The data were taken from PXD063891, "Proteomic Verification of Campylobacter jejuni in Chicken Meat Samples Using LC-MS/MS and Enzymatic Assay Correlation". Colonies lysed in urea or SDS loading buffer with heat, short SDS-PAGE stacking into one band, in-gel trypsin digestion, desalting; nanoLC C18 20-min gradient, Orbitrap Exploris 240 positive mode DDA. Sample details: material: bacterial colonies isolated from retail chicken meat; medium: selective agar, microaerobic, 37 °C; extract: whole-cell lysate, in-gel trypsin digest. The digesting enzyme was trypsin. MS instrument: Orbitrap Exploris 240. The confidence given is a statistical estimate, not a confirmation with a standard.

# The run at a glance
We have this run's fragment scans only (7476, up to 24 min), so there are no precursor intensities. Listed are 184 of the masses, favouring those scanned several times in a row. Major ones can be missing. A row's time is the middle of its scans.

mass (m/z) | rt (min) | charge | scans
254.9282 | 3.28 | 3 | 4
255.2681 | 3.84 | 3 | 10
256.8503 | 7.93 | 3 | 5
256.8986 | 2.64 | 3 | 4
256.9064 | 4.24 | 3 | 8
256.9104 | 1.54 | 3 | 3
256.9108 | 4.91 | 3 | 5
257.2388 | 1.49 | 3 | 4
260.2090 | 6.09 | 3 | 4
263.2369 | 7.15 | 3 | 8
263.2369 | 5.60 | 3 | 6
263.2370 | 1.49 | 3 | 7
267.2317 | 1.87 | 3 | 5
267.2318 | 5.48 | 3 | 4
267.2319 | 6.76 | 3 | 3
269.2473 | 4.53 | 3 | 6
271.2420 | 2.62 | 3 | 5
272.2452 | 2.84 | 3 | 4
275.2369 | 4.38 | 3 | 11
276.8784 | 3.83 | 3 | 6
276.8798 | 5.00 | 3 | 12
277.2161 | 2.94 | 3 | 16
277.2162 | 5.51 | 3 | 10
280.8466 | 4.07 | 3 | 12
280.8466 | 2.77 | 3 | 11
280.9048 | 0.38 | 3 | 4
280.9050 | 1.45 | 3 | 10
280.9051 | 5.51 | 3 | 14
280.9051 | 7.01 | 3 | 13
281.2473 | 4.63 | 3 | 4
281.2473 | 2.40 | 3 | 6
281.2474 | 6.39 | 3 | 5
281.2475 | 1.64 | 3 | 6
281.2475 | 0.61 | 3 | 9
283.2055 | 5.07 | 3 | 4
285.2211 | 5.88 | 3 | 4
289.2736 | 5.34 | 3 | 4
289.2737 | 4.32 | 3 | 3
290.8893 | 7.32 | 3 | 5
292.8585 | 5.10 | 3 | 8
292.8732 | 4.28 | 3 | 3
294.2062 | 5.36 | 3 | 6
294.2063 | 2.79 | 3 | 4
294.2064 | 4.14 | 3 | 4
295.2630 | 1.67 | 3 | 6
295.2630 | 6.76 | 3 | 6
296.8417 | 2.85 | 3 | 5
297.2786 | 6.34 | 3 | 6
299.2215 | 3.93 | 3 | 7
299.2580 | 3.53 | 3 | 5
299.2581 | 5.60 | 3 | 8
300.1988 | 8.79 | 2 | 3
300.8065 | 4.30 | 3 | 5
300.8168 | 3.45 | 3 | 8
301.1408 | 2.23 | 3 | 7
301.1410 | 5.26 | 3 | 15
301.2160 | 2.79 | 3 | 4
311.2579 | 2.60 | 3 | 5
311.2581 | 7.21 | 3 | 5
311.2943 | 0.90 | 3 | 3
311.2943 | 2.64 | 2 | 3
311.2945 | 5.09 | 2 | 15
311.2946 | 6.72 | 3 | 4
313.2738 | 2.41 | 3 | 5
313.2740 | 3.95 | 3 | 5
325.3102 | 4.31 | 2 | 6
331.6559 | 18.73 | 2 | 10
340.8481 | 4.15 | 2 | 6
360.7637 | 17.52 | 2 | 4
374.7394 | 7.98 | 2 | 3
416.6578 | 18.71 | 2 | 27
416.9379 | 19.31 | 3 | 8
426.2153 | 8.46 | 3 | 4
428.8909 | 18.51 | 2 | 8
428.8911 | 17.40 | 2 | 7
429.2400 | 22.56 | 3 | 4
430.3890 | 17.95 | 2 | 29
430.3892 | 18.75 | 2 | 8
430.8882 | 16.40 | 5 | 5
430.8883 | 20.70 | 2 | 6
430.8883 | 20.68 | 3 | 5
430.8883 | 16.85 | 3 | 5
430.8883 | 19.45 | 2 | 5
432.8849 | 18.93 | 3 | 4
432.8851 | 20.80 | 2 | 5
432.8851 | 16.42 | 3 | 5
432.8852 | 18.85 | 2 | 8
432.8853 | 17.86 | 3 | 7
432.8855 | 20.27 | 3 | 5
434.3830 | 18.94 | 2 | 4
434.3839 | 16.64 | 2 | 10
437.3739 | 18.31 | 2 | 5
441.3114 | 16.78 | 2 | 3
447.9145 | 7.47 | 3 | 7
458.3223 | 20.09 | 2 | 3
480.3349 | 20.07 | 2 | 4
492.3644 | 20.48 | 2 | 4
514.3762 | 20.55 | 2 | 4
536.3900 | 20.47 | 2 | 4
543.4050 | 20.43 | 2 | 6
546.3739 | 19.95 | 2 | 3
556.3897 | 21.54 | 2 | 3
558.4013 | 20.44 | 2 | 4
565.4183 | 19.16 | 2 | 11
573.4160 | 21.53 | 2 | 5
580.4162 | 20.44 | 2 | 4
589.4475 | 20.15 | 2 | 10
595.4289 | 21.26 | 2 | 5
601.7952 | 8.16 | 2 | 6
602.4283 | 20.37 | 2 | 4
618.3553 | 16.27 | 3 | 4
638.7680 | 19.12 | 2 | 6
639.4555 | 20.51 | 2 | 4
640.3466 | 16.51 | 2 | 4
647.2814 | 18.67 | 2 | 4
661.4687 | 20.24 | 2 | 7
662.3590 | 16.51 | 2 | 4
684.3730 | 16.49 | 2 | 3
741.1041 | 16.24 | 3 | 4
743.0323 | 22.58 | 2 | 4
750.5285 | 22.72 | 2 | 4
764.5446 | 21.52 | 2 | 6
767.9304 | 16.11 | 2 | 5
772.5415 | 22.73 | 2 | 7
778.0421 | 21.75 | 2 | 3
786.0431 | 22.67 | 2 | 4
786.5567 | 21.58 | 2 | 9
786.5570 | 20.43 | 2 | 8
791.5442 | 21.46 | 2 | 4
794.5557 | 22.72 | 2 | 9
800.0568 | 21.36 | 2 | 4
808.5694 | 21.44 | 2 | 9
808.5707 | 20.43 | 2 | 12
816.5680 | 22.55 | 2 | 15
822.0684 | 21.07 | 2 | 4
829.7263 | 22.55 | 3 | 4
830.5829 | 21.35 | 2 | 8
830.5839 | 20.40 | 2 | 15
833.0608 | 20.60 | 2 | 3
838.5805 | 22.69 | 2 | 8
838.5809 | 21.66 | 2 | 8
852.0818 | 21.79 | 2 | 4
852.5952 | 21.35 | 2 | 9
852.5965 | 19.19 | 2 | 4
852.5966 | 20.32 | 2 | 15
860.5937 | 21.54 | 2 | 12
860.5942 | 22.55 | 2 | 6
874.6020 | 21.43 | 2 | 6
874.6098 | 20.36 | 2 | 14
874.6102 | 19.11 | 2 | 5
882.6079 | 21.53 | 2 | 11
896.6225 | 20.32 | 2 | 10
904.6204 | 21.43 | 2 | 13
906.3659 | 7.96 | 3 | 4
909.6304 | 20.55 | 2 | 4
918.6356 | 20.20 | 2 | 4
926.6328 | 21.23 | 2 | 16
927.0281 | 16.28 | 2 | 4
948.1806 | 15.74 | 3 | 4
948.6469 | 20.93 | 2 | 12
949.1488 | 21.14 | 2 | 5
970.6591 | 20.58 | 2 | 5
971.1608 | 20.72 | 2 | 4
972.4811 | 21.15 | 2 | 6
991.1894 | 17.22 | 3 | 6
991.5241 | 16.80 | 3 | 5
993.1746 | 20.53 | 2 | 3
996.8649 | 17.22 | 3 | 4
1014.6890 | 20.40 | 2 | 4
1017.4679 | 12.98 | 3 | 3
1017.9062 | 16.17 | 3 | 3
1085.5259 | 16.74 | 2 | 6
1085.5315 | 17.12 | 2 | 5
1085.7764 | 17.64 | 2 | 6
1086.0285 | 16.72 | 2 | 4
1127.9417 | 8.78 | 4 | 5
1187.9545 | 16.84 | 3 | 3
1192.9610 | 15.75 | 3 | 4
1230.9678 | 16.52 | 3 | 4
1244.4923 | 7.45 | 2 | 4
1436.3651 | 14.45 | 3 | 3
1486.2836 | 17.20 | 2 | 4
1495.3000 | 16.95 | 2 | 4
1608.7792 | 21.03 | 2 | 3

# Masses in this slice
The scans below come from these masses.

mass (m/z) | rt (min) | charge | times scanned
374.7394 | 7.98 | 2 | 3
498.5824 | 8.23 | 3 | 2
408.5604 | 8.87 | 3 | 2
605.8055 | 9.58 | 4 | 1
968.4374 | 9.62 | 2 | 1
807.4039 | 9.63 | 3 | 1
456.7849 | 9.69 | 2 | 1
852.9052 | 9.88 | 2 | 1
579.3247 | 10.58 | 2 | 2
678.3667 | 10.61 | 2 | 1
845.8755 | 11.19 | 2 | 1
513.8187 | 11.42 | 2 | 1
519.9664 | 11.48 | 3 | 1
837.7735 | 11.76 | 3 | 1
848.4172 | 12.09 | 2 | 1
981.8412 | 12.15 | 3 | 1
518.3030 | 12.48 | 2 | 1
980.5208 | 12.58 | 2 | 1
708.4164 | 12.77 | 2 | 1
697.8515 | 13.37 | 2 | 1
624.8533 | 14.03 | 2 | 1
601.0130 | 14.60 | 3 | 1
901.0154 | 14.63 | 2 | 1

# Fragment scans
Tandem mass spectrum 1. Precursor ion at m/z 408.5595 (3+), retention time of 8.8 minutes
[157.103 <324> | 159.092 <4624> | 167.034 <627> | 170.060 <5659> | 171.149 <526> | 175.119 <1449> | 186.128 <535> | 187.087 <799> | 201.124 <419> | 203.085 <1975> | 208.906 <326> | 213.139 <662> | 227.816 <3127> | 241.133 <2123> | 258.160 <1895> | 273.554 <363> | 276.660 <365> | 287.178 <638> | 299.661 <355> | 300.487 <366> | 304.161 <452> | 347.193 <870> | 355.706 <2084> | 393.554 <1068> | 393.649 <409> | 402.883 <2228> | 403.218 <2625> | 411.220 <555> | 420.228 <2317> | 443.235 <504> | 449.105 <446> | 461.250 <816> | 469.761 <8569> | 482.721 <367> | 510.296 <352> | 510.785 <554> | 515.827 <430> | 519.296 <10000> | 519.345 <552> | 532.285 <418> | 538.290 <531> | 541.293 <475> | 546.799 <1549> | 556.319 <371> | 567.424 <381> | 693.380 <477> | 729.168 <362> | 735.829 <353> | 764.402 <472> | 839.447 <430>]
Proposed peptide: WVVEHLRER, 99%
Fragment matches:
mz,ion
519.296,y8²⁺
469.761,y7²⁺
159.092,imm(W)
403.218,p-NH3³⁺ iso1
420.228,y6²⁺
402.883,p-NH3³⁺
355.706,y5²⁺
258.160,a2
175.119,y1
347.193,y5-NH3²⁺
461.250,y7-NH3²⁺
287.178,y4²⁺
411.220,y6-H2O²⁺
510.785,y8-NH3²⁺
443.235,y3-NH3
693.380,y5-NH3
764.402,b6
304.161,y2
839.447,y6
556.319,y4-NH3

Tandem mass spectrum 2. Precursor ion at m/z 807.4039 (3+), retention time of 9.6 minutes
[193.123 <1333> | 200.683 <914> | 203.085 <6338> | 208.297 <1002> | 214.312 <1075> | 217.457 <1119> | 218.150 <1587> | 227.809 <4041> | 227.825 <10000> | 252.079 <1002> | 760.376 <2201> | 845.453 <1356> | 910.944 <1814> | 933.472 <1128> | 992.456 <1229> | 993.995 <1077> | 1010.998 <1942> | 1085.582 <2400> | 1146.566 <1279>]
Proposed peptide: KGDVTVSVDEGVRPDTTVESMAK, 60%
Fragment matches:
mz,ion
760.376,y14²⁺
1010.998,y19²⁺
910.944,y17²⁺
218.150,y2
1146.566,y22²⁺

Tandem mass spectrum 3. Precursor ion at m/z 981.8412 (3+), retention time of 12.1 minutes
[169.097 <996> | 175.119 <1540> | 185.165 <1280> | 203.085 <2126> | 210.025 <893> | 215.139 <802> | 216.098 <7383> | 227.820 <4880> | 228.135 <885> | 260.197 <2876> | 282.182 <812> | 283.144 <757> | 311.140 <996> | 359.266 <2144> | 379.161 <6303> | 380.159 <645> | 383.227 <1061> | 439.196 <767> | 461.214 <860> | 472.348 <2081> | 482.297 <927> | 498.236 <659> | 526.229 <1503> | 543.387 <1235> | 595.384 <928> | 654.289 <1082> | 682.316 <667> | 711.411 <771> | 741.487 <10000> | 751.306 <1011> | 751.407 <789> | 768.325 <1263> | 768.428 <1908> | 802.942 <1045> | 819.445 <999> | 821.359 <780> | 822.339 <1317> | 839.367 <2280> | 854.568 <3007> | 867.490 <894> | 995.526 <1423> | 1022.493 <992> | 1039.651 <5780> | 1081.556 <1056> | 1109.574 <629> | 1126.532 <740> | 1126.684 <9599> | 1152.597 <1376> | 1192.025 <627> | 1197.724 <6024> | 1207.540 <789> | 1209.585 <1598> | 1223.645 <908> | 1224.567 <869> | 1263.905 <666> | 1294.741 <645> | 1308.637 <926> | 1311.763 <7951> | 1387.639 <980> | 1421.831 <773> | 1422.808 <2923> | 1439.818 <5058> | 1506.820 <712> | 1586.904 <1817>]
Proposed peptide: VVTISTAPNPSEQDPALAATTQGLTGFTR, 60%
Fragment matches:
mz,ion
175.119,y1
1152.597,y11
1081.556,y10
1022.493,y20-NH3²⁺
482.297,b5-H2O
1223.645,y12
282.182,b3-H2O
751.407,y7

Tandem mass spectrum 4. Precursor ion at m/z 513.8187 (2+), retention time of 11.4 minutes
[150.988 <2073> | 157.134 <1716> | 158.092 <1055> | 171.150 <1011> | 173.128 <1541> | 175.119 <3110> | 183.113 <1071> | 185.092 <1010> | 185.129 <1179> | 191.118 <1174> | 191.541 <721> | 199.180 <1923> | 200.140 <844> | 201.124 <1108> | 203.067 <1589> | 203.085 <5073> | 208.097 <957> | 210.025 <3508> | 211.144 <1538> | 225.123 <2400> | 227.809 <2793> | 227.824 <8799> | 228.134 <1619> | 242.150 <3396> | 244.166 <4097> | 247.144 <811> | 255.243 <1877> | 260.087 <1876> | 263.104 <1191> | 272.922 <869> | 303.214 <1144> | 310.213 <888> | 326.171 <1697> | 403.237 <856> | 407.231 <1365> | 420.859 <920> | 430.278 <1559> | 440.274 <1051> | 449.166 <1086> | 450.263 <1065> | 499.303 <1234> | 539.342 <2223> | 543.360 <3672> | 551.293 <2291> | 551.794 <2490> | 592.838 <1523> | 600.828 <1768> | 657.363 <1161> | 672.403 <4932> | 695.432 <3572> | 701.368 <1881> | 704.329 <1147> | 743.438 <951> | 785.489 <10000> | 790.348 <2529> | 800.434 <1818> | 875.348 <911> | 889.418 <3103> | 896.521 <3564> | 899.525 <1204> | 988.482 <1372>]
Proposed peptide: LQLELIAAR, 99%
Fragment matches:
mz,ion
785.489,y7
672.403,y6
543.360,y5
896.521,y8-NH3
242.150,b2
175.119,y1
225.123,b2-NH3
430.278,y4
158.092,y1-NH3

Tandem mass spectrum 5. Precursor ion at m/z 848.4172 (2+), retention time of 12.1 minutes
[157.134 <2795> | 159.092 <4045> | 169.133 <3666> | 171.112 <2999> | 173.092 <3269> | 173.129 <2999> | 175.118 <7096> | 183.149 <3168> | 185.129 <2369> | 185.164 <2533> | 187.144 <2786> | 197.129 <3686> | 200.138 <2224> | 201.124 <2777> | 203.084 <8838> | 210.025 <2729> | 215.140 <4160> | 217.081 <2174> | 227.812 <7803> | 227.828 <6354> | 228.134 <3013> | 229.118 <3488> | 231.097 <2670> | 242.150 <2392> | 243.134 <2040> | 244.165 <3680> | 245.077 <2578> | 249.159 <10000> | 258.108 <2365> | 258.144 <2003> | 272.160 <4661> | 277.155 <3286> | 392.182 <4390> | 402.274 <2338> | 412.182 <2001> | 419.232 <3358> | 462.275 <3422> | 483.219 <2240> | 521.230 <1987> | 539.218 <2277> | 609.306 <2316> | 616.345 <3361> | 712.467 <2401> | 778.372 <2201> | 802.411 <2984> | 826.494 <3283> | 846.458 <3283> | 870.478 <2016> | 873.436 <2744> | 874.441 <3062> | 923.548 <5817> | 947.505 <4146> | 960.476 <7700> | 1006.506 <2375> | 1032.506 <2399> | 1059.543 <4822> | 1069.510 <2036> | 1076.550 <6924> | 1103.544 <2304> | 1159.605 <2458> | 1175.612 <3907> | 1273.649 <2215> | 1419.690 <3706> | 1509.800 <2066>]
Proposed peptide: YLDEVETDLDTALAK, 99%
Fragment matches:
mz,ion
249.159,a2
1076.550,y10
392.182,b3
947.505,y9
1175.612,y11
1419.690,y13
277.155,b2
846.458,y8
201.124,y2-NH3
402.274,y4
200.138,y2-H2O
521.230,b4

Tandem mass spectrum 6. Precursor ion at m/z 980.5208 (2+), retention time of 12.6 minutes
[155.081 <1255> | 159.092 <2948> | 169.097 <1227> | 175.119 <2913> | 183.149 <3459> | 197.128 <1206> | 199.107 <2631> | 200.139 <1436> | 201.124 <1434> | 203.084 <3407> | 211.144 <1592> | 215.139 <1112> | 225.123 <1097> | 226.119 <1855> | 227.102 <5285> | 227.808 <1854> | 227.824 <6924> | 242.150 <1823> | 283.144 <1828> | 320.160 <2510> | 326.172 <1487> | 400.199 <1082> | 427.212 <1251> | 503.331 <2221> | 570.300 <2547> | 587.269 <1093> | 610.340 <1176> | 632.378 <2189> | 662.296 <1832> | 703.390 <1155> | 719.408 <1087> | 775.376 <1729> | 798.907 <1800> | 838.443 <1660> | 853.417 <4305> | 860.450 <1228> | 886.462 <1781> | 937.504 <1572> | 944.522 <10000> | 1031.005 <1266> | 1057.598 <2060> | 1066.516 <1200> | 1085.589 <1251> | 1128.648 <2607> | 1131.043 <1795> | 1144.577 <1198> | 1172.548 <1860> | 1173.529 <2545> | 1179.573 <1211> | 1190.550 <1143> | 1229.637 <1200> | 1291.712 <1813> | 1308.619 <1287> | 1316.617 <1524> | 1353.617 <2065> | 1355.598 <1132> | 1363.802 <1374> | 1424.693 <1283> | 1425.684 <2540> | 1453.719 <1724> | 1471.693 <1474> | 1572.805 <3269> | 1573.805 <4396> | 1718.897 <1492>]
Proposed peptide: LQPGSWYALPQSPQLFK, 90%
Fragment matches:
mz,ion
944.522,y8
159.092,imm(W)
1128.648,y10
632.378,y5
1057.598,y9
662.296,PGSWYA internal
242.150,b2
1291.712,y11
1718.897,y15
225.123,b2-NH3
719.408,y6

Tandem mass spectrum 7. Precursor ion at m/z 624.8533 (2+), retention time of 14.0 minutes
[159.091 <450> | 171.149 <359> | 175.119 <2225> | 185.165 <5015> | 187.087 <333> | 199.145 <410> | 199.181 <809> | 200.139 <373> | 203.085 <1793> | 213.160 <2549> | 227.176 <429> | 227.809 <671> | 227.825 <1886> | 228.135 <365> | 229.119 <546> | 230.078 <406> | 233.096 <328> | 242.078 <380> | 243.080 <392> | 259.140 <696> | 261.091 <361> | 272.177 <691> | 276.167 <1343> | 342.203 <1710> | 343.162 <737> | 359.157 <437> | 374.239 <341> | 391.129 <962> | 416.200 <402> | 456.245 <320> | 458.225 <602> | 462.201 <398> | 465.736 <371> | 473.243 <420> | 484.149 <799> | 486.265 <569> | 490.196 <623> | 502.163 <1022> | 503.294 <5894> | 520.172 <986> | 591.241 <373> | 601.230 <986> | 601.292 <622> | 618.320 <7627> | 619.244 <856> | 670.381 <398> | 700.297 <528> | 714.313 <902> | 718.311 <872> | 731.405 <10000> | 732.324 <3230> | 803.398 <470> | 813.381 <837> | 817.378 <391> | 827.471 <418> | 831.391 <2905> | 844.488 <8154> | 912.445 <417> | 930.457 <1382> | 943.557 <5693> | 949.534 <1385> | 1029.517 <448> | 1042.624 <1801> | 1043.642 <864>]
Proposed peptide: LWFTDVLGGLK, 30%
Fragment matches:
mz,ion
342.203,y7-H2O²⁺
949.534,y9
272.177,a2
159.091,imm(W)
374.239,y4

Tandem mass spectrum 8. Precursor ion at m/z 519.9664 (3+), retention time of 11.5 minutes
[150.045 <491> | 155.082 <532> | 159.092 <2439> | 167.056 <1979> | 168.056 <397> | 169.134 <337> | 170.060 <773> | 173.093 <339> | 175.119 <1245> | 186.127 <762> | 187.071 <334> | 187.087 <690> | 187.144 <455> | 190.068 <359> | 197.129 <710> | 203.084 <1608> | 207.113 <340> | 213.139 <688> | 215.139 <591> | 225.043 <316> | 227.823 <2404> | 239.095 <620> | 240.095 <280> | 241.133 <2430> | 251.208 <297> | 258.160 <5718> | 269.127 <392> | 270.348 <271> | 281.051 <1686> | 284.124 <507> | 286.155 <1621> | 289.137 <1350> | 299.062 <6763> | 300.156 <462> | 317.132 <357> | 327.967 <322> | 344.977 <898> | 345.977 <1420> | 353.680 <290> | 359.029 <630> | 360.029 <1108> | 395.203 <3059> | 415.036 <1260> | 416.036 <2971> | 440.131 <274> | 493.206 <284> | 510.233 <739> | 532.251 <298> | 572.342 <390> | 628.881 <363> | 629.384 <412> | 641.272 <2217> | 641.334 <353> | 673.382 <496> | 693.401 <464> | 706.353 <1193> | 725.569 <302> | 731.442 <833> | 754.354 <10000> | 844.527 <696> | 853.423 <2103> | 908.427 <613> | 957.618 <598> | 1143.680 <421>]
Proposed peptide: ATEIGELITDRLVK, 90%
Fragment matches:
mz,ion
731.442,y6
844.527,y7
957.618,y8
155.082,b2-H2O
284.124,b3-H2O
693.401,y12²⁺
1143.680,y10
629.384,y11²⁺ iso1
572.342,y10²⁺
628.881,y11²⁺
173.093,b2

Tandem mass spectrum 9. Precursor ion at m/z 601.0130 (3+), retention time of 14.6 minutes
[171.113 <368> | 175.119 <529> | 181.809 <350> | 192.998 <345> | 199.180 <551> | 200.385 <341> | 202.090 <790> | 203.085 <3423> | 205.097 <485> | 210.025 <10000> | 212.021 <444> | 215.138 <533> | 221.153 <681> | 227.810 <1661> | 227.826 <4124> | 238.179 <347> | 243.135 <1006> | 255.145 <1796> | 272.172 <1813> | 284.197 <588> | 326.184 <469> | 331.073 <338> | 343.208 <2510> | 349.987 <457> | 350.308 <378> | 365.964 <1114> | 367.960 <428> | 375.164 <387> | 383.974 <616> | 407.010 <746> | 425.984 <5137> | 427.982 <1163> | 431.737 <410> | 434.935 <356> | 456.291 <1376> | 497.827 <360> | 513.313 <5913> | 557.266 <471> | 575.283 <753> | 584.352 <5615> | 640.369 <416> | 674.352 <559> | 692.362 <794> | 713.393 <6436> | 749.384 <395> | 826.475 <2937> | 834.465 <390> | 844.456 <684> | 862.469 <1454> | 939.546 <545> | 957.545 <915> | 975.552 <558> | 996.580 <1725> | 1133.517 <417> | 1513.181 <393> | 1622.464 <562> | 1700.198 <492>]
Proposed peptide: FGSTSLVLGLIEAGLAPR, 99%
Fragment matches:
mz,ion
713.393,y7
513.313,y5
584.352,y6
826.475,y8
343.208,y3
272.172,y2
255.145,y2-NH3
996.580,y10
862.469,b9
456.291,y4
243.135,IE internal
957.545,b10-H2O
692.362,b7
575.283,b6-H2O
844.456,b9-H2O
284.197,LGL internal
674.352,b7-H2O
975.552,b10
215.138,IE-CO internal
175.119,y1
205.097,b2
326.184,y3-NH3
834.465,a9
375.164,b4-H2O
171.113,LG internal

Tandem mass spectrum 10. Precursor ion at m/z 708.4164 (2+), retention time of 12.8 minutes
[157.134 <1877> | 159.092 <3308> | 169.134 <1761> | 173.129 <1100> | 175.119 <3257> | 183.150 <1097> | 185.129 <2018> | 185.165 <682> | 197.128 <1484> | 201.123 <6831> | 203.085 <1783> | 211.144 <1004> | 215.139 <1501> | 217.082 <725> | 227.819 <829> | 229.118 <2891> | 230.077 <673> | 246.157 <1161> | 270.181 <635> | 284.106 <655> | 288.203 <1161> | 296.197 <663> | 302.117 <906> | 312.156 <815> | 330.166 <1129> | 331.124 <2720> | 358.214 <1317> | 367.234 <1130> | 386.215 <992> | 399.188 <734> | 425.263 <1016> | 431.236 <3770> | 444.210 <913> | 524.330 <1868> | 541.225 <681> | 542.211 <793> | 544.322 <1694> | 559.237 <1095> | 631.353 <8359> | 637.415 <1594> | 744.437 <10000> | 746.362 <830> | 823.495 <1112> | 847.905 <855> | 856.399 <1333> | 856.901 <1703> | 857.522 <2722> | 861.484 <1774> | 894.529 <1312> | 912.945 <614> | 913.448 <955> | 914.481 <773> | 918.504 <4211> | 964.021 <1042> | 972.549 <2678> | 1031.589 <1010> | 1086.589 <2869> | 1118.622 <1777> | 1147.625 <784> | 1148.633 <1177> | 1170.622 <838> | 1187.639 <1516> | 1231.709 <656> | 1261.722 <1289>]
Proposed peptide: ALLSLGPEALIYR, 99%
Fragment matches:
mz,ion
918.504,y8
175.119,y1
185.129,b2
157.134,a2
1118.622,y10
861.484,y7
367.234,b4-H2O
1031.589,y9
1231.709,y11

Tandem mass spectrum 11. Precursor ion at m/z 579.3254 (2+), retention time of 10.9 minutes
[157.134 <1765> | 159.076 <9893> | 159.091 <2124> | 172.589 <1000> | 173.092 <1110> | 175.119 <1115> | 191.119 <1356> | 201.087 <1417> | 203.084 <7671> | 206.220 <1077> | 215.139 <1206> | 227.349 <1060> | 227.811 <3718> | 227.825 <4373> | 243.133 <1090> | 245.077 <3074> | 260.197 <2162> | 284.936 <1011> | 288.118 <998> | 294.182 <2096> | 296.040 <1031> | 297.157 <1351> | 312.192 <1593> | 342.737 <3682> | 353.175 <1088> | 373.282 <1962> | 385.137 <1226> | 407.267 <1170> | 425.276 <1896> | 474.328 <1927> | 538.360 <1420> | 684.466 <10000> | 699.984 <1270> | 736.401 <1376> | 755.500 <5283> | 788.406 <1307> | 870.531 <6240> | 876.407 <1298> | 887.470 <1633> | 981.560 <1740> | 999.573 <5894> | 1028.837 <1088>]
Proposed peptide: SAEDAPLTILK, 99%
Fragment matches:
mz,ion
684.466,y6
159.076,b2
870.531,y8
999.573,y9
755.500,y7
342.737,y6²⁺
245.077,ED internal
260.197,y2
294.182,PLT-H2O internal
373.282,y3
474.328,y4
425.276,PLTI internal
981.560,y9-H2O
312.192,PLT internal
538.360,PLTIL internal
201.087,AE internal
385.137,b4-H2O
215.139,LT internal
173.092,AE-CO internal
288.118,b3

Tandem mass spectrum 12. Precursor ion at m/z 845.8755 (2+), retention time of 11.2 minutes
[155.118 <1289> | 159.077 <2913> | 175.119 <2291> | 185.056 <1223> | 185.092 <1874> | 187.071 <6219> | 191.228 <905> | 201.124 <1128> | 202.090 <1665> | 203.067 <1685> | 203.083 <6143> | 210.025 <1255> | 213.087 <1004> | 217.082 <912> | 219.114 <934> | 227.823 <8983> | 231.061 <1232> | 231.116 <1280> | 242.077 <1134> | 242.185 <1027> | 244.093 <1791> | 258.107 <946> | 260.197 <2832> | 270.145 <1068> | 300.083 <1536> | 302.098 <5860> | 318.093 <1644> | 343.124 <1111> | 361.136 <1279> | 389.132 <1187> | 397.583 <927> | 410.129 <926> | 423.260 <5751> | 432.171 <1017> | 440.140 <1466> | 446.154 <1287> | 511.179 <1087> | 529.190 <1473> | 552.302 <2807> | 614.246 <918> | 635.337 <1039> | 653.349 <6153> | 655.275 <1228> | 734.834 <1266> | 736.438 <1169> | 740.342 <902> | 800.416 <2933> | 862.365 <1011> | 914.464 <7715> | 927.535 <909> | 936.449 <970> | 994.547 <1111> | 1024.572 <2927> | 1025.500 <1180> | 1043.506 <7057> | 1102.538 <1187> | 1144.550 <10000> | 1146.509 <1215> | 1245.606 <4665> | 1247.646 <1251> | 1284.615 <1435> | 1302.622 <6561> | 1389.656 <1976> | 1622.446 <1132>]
Proposed peptide: ADDSGTTENFTEYLK, 99%
Fragment matches:
mz,ion
1144.550,y9
914.464,y7
1043.506,y8
1302.622,y11
187.071,b2
653.349,y5
302.098,b3
423.260,y3
1245.606,y10
800.416,y6
159.077,a2
260.197,y2
552.302,y4
1389.656,y12
244.093,EN internal
203.067,DS internal
318.093,DDS internal
300.083,DDS-H2O internal
529.190,b6-H2O
1284.615,y11-H2O
446.154,b5
361.136,a4
231.061,DD internal
185.056,DS-H2O internal
389.132,b4
1025.500,y8-H2O
635.337,y5-H2O
242.185,y2-H2O

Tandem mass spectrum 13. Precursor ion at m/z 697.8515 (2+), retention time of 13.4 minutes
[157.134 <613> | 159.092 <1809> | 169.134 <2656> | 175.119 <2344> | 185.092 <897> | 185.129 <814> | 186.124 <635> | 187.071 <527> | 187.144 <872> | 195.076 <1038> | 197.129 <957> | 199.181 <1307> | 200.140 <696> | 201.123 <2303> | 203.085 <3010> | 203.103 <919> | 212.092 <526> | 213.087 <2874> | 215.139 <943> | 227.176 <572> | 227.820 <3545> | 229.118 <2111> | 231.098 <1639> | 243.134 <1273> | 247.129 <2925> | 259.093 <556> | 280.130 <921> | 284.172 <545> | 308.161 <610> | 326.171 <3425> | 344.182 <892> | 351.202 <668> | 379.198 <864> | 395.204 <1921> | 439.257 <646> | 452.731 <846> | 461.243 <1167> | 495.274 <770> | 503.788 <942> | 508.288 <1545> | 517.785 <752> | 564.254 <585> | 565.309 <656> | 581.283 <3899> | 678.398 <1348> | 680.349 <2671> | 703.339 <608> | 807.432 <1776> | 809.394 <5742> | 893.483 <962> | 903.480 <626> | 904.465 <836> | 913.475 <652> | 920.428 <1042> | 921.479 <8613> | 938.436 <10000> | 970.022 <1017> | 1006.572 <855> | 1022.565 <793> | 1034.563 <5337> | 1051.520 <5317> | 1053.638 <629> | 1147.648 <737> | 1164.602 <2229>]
Proposed peptide: ETLLEEVWGYR, 99%
Fragment matches:
mz,ion
938.436,y7
809.394,y6
1051.520,y8
581.283,y4
326.171,b3-H2O
213.087,b2-H2O
680.349,y5
175.119,y1
201.123,EV-CO internal
1164.602,y9
229.118,EV internal
395.204,y3
159.092,imm(W)
231.098,b2
199.181,LL-CO internal
243.134,LE internal
920.428,y7-H2O
197.129,TL-H2O internal
215.139,TL internal
203.103,a2
344.182,b3
187.144,TL-CO internal
439.257,b4-H2O
564.254,y4-NH3
227.176,LL internal
259.093,EE internal

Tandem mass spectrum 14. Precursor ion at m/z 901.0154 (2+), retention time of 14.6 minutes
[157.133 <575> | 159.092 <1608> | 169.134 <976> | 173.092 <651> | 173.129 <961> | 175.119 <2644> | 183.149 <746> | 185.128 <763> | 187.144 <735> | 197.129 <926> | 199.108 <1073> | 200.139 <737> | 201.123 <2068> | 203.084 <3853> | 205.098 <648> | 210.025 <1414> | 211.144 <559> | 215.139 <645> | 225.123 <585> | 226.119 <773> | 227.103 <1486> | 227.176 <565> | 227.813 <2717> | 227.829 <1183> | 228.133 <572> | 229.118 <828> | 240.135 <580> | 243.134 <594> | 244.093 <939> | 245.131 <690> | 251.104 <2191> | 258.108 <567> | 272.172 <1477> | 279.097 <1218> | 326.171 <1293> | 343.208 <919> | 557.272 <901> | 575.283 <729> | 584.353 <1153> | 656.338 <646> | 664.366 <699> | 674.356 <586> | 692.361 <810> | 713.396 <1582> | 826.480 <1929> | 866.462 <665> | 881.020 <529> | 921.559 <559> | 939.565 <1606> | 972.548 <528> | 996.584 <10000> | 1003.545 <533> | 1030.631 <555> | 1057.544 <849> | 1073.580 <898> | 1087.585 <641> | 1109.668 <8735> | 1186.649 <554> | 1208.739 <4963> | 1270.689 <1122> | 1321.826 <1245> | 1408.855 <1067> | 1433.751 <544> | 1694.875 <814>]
Same neutral mass as scan 9, at another charge and at about the same time. The peaks in common include that scan's b7, y1, y2, y3, y6, y7, y8 and y10.
Proposed peptide: FGSTSLVLGLIEAGLAPR, 99%
Fragment matches:
mz,ion
996.584,y10
1109.668,y11
1208.739,y12
175.119,y1
201.123,SL internal
826.480,y8
939.565,y9
713.396,y7
272.172,y2
1321.826,y13
584.353,y6
1408.855,y14
173.129,SL-CO internal
343.208,y3
692.361,b7
185.128,LA internal
575.283,b6-H2O
664.366,a7
205.098,b2
215.139,IE-CO internal
243.134,IE internal
674.356,b7-H2O
225.123,IE-H2O internal
157.133,LA-CO internal
258.108,EAG internal
227.176,LI internal
921.559,y9-H2O

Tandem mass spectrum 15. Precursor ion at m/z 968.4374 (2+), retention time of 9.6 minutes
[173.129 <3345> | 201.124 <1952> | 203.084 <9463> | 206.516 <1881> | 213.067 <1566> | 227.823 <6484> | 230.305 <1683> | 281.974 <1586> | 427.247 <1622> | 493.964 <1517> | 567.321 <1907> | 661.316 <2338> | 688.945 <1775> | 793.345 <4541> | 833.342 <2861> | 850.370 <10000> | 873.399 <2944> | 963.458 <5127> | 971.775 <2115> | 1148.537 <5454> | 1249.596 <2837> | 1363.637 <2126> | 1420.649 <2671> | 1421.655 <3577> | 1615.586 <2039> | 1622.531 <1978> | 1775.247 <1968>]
Proposed peptide: SLADEGNTGQLGPEYDRN, 90%
Fragment matches:
mz,ion
850.370,y7
1148.537,y10
963.458,y8
793.345,y6
1421.655,y13 iso1
173.129,a2
833.342,y7-NH3
1249.596,y11
1420.649,y13
1363.637,y12
201.124,b2

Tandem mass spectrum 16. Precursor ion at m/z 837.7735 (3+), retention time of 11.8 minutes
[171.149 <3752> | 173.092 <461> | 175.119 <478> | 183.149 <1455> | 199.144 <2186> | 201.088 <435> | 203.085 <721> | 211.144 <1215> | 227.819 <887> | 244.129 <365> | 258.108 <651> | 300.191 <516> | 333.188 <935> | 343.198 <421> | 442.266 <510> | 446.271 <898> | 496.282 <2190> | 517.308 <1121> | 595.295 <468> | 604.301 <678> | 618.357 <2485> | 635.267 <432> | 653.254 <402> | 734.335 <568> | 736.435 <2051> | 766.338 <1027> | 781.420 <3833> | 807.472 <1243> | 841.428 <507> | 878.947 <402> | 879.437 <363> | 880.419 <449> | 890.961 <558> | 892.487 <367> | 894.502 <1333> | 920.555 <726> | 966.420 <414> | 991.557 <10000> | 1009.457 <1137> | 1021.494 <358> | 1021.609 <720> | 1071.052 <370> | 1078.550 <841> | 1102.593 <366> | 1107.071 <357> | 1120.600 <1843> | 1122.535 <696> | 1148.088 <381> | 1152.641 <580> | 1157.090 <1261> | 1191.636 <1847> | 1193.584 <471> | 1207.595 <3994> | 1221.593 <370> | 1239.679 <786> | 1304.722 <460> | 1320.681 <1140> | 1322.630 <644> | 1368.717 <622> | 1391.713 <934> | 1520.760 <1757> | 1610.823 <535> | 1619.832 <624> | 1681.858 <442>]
Proposed peptide: VVTAAIAEHGEEIAEPLYTAIGTR, 99%
Fragment matches:
mz,ion
991.557,y9
1207.595,b12
781.420,y7
171.149,a2
618.357,y6
496.282,y9²⁺
199.144,b2
1191.636,y11
1120.600,y10
1520.760,b15
183.149,PL-CO internal
894.502,y8
1157.090,y22²⁺
211.144,PL internal
1320.681,b13
517.308,y5
333.188,y3
1391.713,b14
446.271,y4
1078.550,b11
604.301,b12²⁺
1619.832,y15
300.191,b3
442.266,b5
175.119,y1
595.295,b12-H2O²⁺
173.092,TA internal
1304.722,y12
201.088,AE internal
343.198,VTAA internal
878.947,y16²⁺
1148.088,y22-H2O²⁺
1071.052,y20²⁺
892.487,b9
1102.593,y10-H2O
244.129,TAA internal
Probable second peptide in the scan: AGEYDVVVAGGQESMTLAPHLLEK, 3+, precursor 838.76. Ions: b3 258.108, b6 635.267, b7 734.335, y6 736.435, y7 807.472, y8 920.555, y9 1021.609, y10 1152.641, y11 1239.679, y12 1368.717, y15 1610.823, y16 1681.858

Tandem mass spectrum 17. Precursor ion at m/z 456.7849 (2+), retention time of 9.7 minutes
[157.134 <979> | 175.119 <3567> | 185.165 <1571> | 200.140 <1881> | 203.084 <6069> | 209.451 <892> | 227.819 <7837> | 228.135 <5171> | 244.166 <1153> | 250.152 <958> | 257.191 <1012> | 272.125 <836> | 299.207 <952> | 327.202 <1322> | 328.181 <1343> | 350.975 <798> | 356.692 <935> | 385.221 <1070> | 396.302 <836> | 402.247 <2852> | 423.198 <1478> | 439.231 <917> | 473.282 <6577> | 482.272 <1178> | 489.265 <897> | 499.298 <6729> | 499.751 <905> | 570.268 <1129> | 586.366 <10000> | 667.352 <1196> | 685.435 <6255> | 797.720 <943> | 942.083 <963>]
Proposed peptide: GGIVIAVQR, 99%
Fragment matches:
mz,ion
586.366,y5
473.282,y4
685.435,y6
228.135,b3
175.119,y1
402.247,y3
200.140,a3
327.202,b4
385.221,y3-NH3
299.207,a4

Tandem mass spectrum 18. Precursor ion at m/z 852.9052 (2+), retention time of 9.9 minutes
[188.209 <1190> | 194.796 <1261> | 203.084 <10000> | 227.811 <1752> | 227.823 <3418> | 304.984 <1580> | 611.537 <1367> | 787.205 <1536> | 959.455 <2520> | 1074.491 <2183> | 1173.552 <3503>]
Proposed peptide: DTTTIVDGAGADDAVAGR, 60%
Fragment matches:
mz,ion
1173.552,y13
959.455,y11
1074.491,y12

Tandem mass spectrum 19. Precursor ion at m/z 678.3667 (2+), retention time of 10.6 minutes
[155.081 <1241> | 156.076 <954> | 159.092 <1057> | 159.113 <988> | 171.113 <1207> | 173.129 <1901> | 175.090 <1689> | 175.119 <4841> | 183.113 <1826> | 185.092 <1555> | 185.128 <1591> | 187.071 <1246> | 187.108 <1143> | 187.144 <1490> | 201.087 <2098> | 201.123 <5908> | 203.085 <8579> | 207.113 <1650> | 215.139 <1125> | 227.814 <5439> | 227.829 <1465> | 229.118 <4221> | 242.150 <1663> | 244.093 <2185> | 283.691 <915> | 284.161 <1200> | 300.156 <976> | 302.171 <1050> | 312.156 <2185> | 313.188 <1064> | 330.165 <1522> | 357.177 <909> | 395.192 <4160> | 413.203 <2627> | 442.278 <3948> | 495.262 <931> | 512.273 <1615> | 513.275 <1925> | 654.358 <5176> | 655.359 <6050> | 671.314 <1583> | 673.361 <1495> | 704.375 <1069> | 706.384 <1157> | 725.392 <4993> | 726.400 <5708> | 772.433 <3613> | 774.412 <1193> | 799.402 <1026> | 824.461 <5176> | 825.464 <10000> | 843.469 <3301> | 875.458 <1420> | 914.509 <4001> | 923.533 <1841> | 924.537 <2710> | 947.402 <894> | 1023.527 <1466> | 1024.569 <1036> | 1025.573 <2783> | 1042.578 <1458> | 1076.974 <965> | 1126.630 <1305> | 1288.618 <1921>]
Proposed peptide: EALQAAVNDVVAR, 99%
Fragment matches:
mz,ion
825.464,y8-H2O
655.359,y6-H2O
175.119,y1
914.509,y9
772.433,y7
843.469,y8
201.087,b2
242.150,AAV internal
673.361,y6
313.188,ALQ internal
495.262,b5-H2O

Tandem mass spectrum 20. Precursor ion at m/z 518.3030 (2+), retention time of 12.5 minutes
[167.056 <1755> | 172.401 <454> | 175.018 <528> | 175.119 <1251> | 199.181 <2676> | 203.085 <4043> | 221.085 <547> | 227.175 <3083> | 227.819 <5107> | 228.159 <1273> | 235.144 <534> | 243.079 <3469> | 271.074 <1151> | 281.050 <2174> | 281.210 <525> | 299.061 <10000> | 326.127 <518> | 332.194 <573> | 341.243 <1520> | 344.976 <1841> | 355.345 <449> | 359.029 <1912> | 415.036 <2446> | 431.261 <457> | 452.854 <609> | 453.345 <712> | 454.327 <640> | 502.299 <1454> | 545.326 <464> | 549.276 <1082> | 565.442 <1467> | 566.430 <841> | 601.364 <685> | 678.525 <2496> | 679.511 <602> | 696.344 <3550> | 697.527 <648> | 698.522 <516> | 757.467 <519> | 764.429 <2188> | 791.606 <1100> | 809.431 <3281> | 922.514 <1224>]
Proposed peptide: ILIFSTWR, 99%
Fragment matches:
mz,ion
696.344,y5
809.431,y6
227.175,b2
199.181,a2
175.119,y1
922.514,y7
549.276,y4

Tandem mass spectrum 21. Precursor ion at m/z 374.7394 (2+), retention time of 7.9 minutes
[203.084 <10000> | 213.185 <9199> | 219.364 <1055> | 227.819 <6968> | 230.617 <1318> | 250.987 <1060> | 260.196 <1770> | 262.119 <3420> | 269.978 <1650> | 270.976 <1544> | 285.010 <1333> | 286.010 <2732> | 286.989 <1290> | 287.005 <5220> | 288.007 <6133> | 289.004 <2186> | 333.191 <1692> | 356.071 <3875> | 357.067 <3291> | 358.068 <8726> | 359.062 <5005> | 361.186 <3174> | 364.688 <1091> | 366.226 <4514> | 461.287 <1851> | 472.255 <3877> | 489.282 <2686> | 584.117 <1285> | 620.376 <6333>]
Proposed peptide: unidentified

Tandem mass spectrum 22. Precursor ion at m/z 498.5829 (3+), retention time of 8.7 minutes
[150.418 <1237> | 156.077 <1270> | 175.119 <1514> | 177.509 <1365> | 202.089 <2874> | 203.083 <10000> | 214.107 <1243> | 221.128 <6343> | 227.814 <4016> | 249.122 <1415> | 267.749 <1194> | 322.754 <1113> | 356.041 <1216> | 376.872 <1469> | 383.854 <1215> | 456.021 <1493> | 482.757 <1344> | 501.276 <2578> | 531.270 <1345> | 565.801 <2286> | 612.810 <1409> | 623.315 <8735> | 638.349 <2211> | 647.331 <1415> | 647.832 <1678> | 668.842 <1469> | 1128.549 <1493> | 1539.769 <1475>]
Proposed peptide: TFDESGQIVGERR, 90%
Fragment matches:
mz,ion
623.315,y11²⁺
221.128,a2
501.276,y9²⁺
565.801,y10²⁺
175.119,y1
249.122,b2

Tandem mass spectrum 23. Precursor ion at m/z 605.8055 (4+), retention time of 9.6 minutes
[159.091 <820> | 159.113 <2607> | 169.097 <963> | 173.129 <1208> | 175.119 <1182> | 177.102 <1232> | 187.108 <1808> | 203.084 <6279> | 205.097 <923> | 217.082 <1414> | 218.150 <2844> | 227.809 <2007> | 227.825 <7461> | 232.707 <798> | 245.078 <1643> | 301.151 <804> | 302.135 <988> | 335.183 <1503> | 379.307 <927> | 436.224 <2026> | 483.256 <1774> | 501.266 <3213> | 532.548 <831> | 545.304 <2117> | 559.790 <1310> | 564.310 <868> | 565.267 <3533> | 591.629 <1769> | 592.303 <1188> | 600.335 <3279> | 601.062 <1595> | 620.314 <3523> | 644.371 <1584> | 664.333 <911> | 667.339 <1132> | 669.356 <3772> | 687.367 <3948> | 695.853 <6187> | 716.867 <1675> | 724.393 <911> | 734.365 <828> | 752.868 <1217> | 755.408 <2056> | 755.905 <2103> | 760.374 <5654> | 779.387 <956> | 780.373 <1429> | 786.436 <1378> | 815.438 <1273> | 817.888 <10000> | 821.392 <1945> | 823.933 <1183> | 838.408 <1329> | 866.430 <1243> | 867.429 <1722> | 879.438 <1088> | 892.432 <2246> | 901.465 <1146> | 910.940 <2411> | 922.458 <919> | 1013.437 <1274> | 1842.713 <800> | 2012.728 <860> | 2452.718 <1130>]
Proposed peptide: KGDVTVSVDEGVRPDTTVESMAK, 99%
Fragment matches:
mz,ion
817.888,y15²⁺
203.084,MA internal
695.853,y13²⁺
760.374,y14²⁺
687.367,b7
669.356,b7-H2O
565.267,y5
600.335,b6
501.266,b5
218.150,y2
159.113,VS-CO internal
910.940,y17²⁺
436.224,y4
187.108,VS internal
483.256,b5-H2O
867.429,y16²⁺
245.078,DE internal
335.183,b7-H2O²⁺
217.082,DT internal
786.436,b8
866.430,y8
901.465,b9
667.339,y12²⁺
302.135,SVD internal
169.097,b2-NH3
664.333,y6
301.151,b3

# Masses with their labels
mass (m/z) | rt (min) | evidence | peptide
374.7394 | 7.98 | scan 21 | no label
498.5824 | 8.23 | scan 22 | TFDESGQIVGERR
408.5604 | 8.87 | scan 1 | WVVEHLRER
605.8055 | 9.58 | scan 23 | KGDVTVSVDEGVRPDTTVESMAK
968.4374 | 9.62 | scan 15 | SLADEGNTGQLGPEYDRN
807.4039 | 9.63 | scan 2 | KGDVTVSVDEGVRPDTTVESMAK (uncertain)
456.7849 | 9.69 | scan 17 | GGIVIAVQR
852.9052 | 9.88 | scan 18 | DTTTIVDGAGADDAVAGR (uncertain)
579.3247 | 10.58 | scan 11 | SAEDAPLTILK
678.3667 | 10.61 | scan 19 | EALQAAVNDVVAR
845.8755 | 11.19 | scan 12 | ADDSGTTENFTEYLK
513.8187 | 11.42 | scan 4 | LQLELIAAR
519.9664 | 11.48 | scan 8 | ATEIGELITDRLVK
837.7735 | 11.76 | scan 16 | VVTAAIAEHGEEIAEPLYTAIGTR
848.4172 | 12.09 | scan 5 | YLDEVETDLDTALAK
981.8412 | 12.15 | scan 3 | VVTISTAPNPSEQDPALAATTQGLTGFTR (uncertain)
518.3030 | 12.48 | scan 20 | ILIFSTWR
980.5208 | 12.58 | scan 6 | LQPGSWYALPQSPQLFK
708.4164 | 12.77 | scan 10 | ALLSLGPEALIYR
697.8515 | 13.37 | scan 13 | ETLLEEVWGYR
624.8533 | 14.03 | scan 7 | LWFTDVLGGLK (only a guess)
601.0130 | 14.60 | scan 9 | FGSTSLVLGLIEAGLAPR
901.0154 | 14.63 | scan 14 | FGSTSLVLGLIEAGLAPR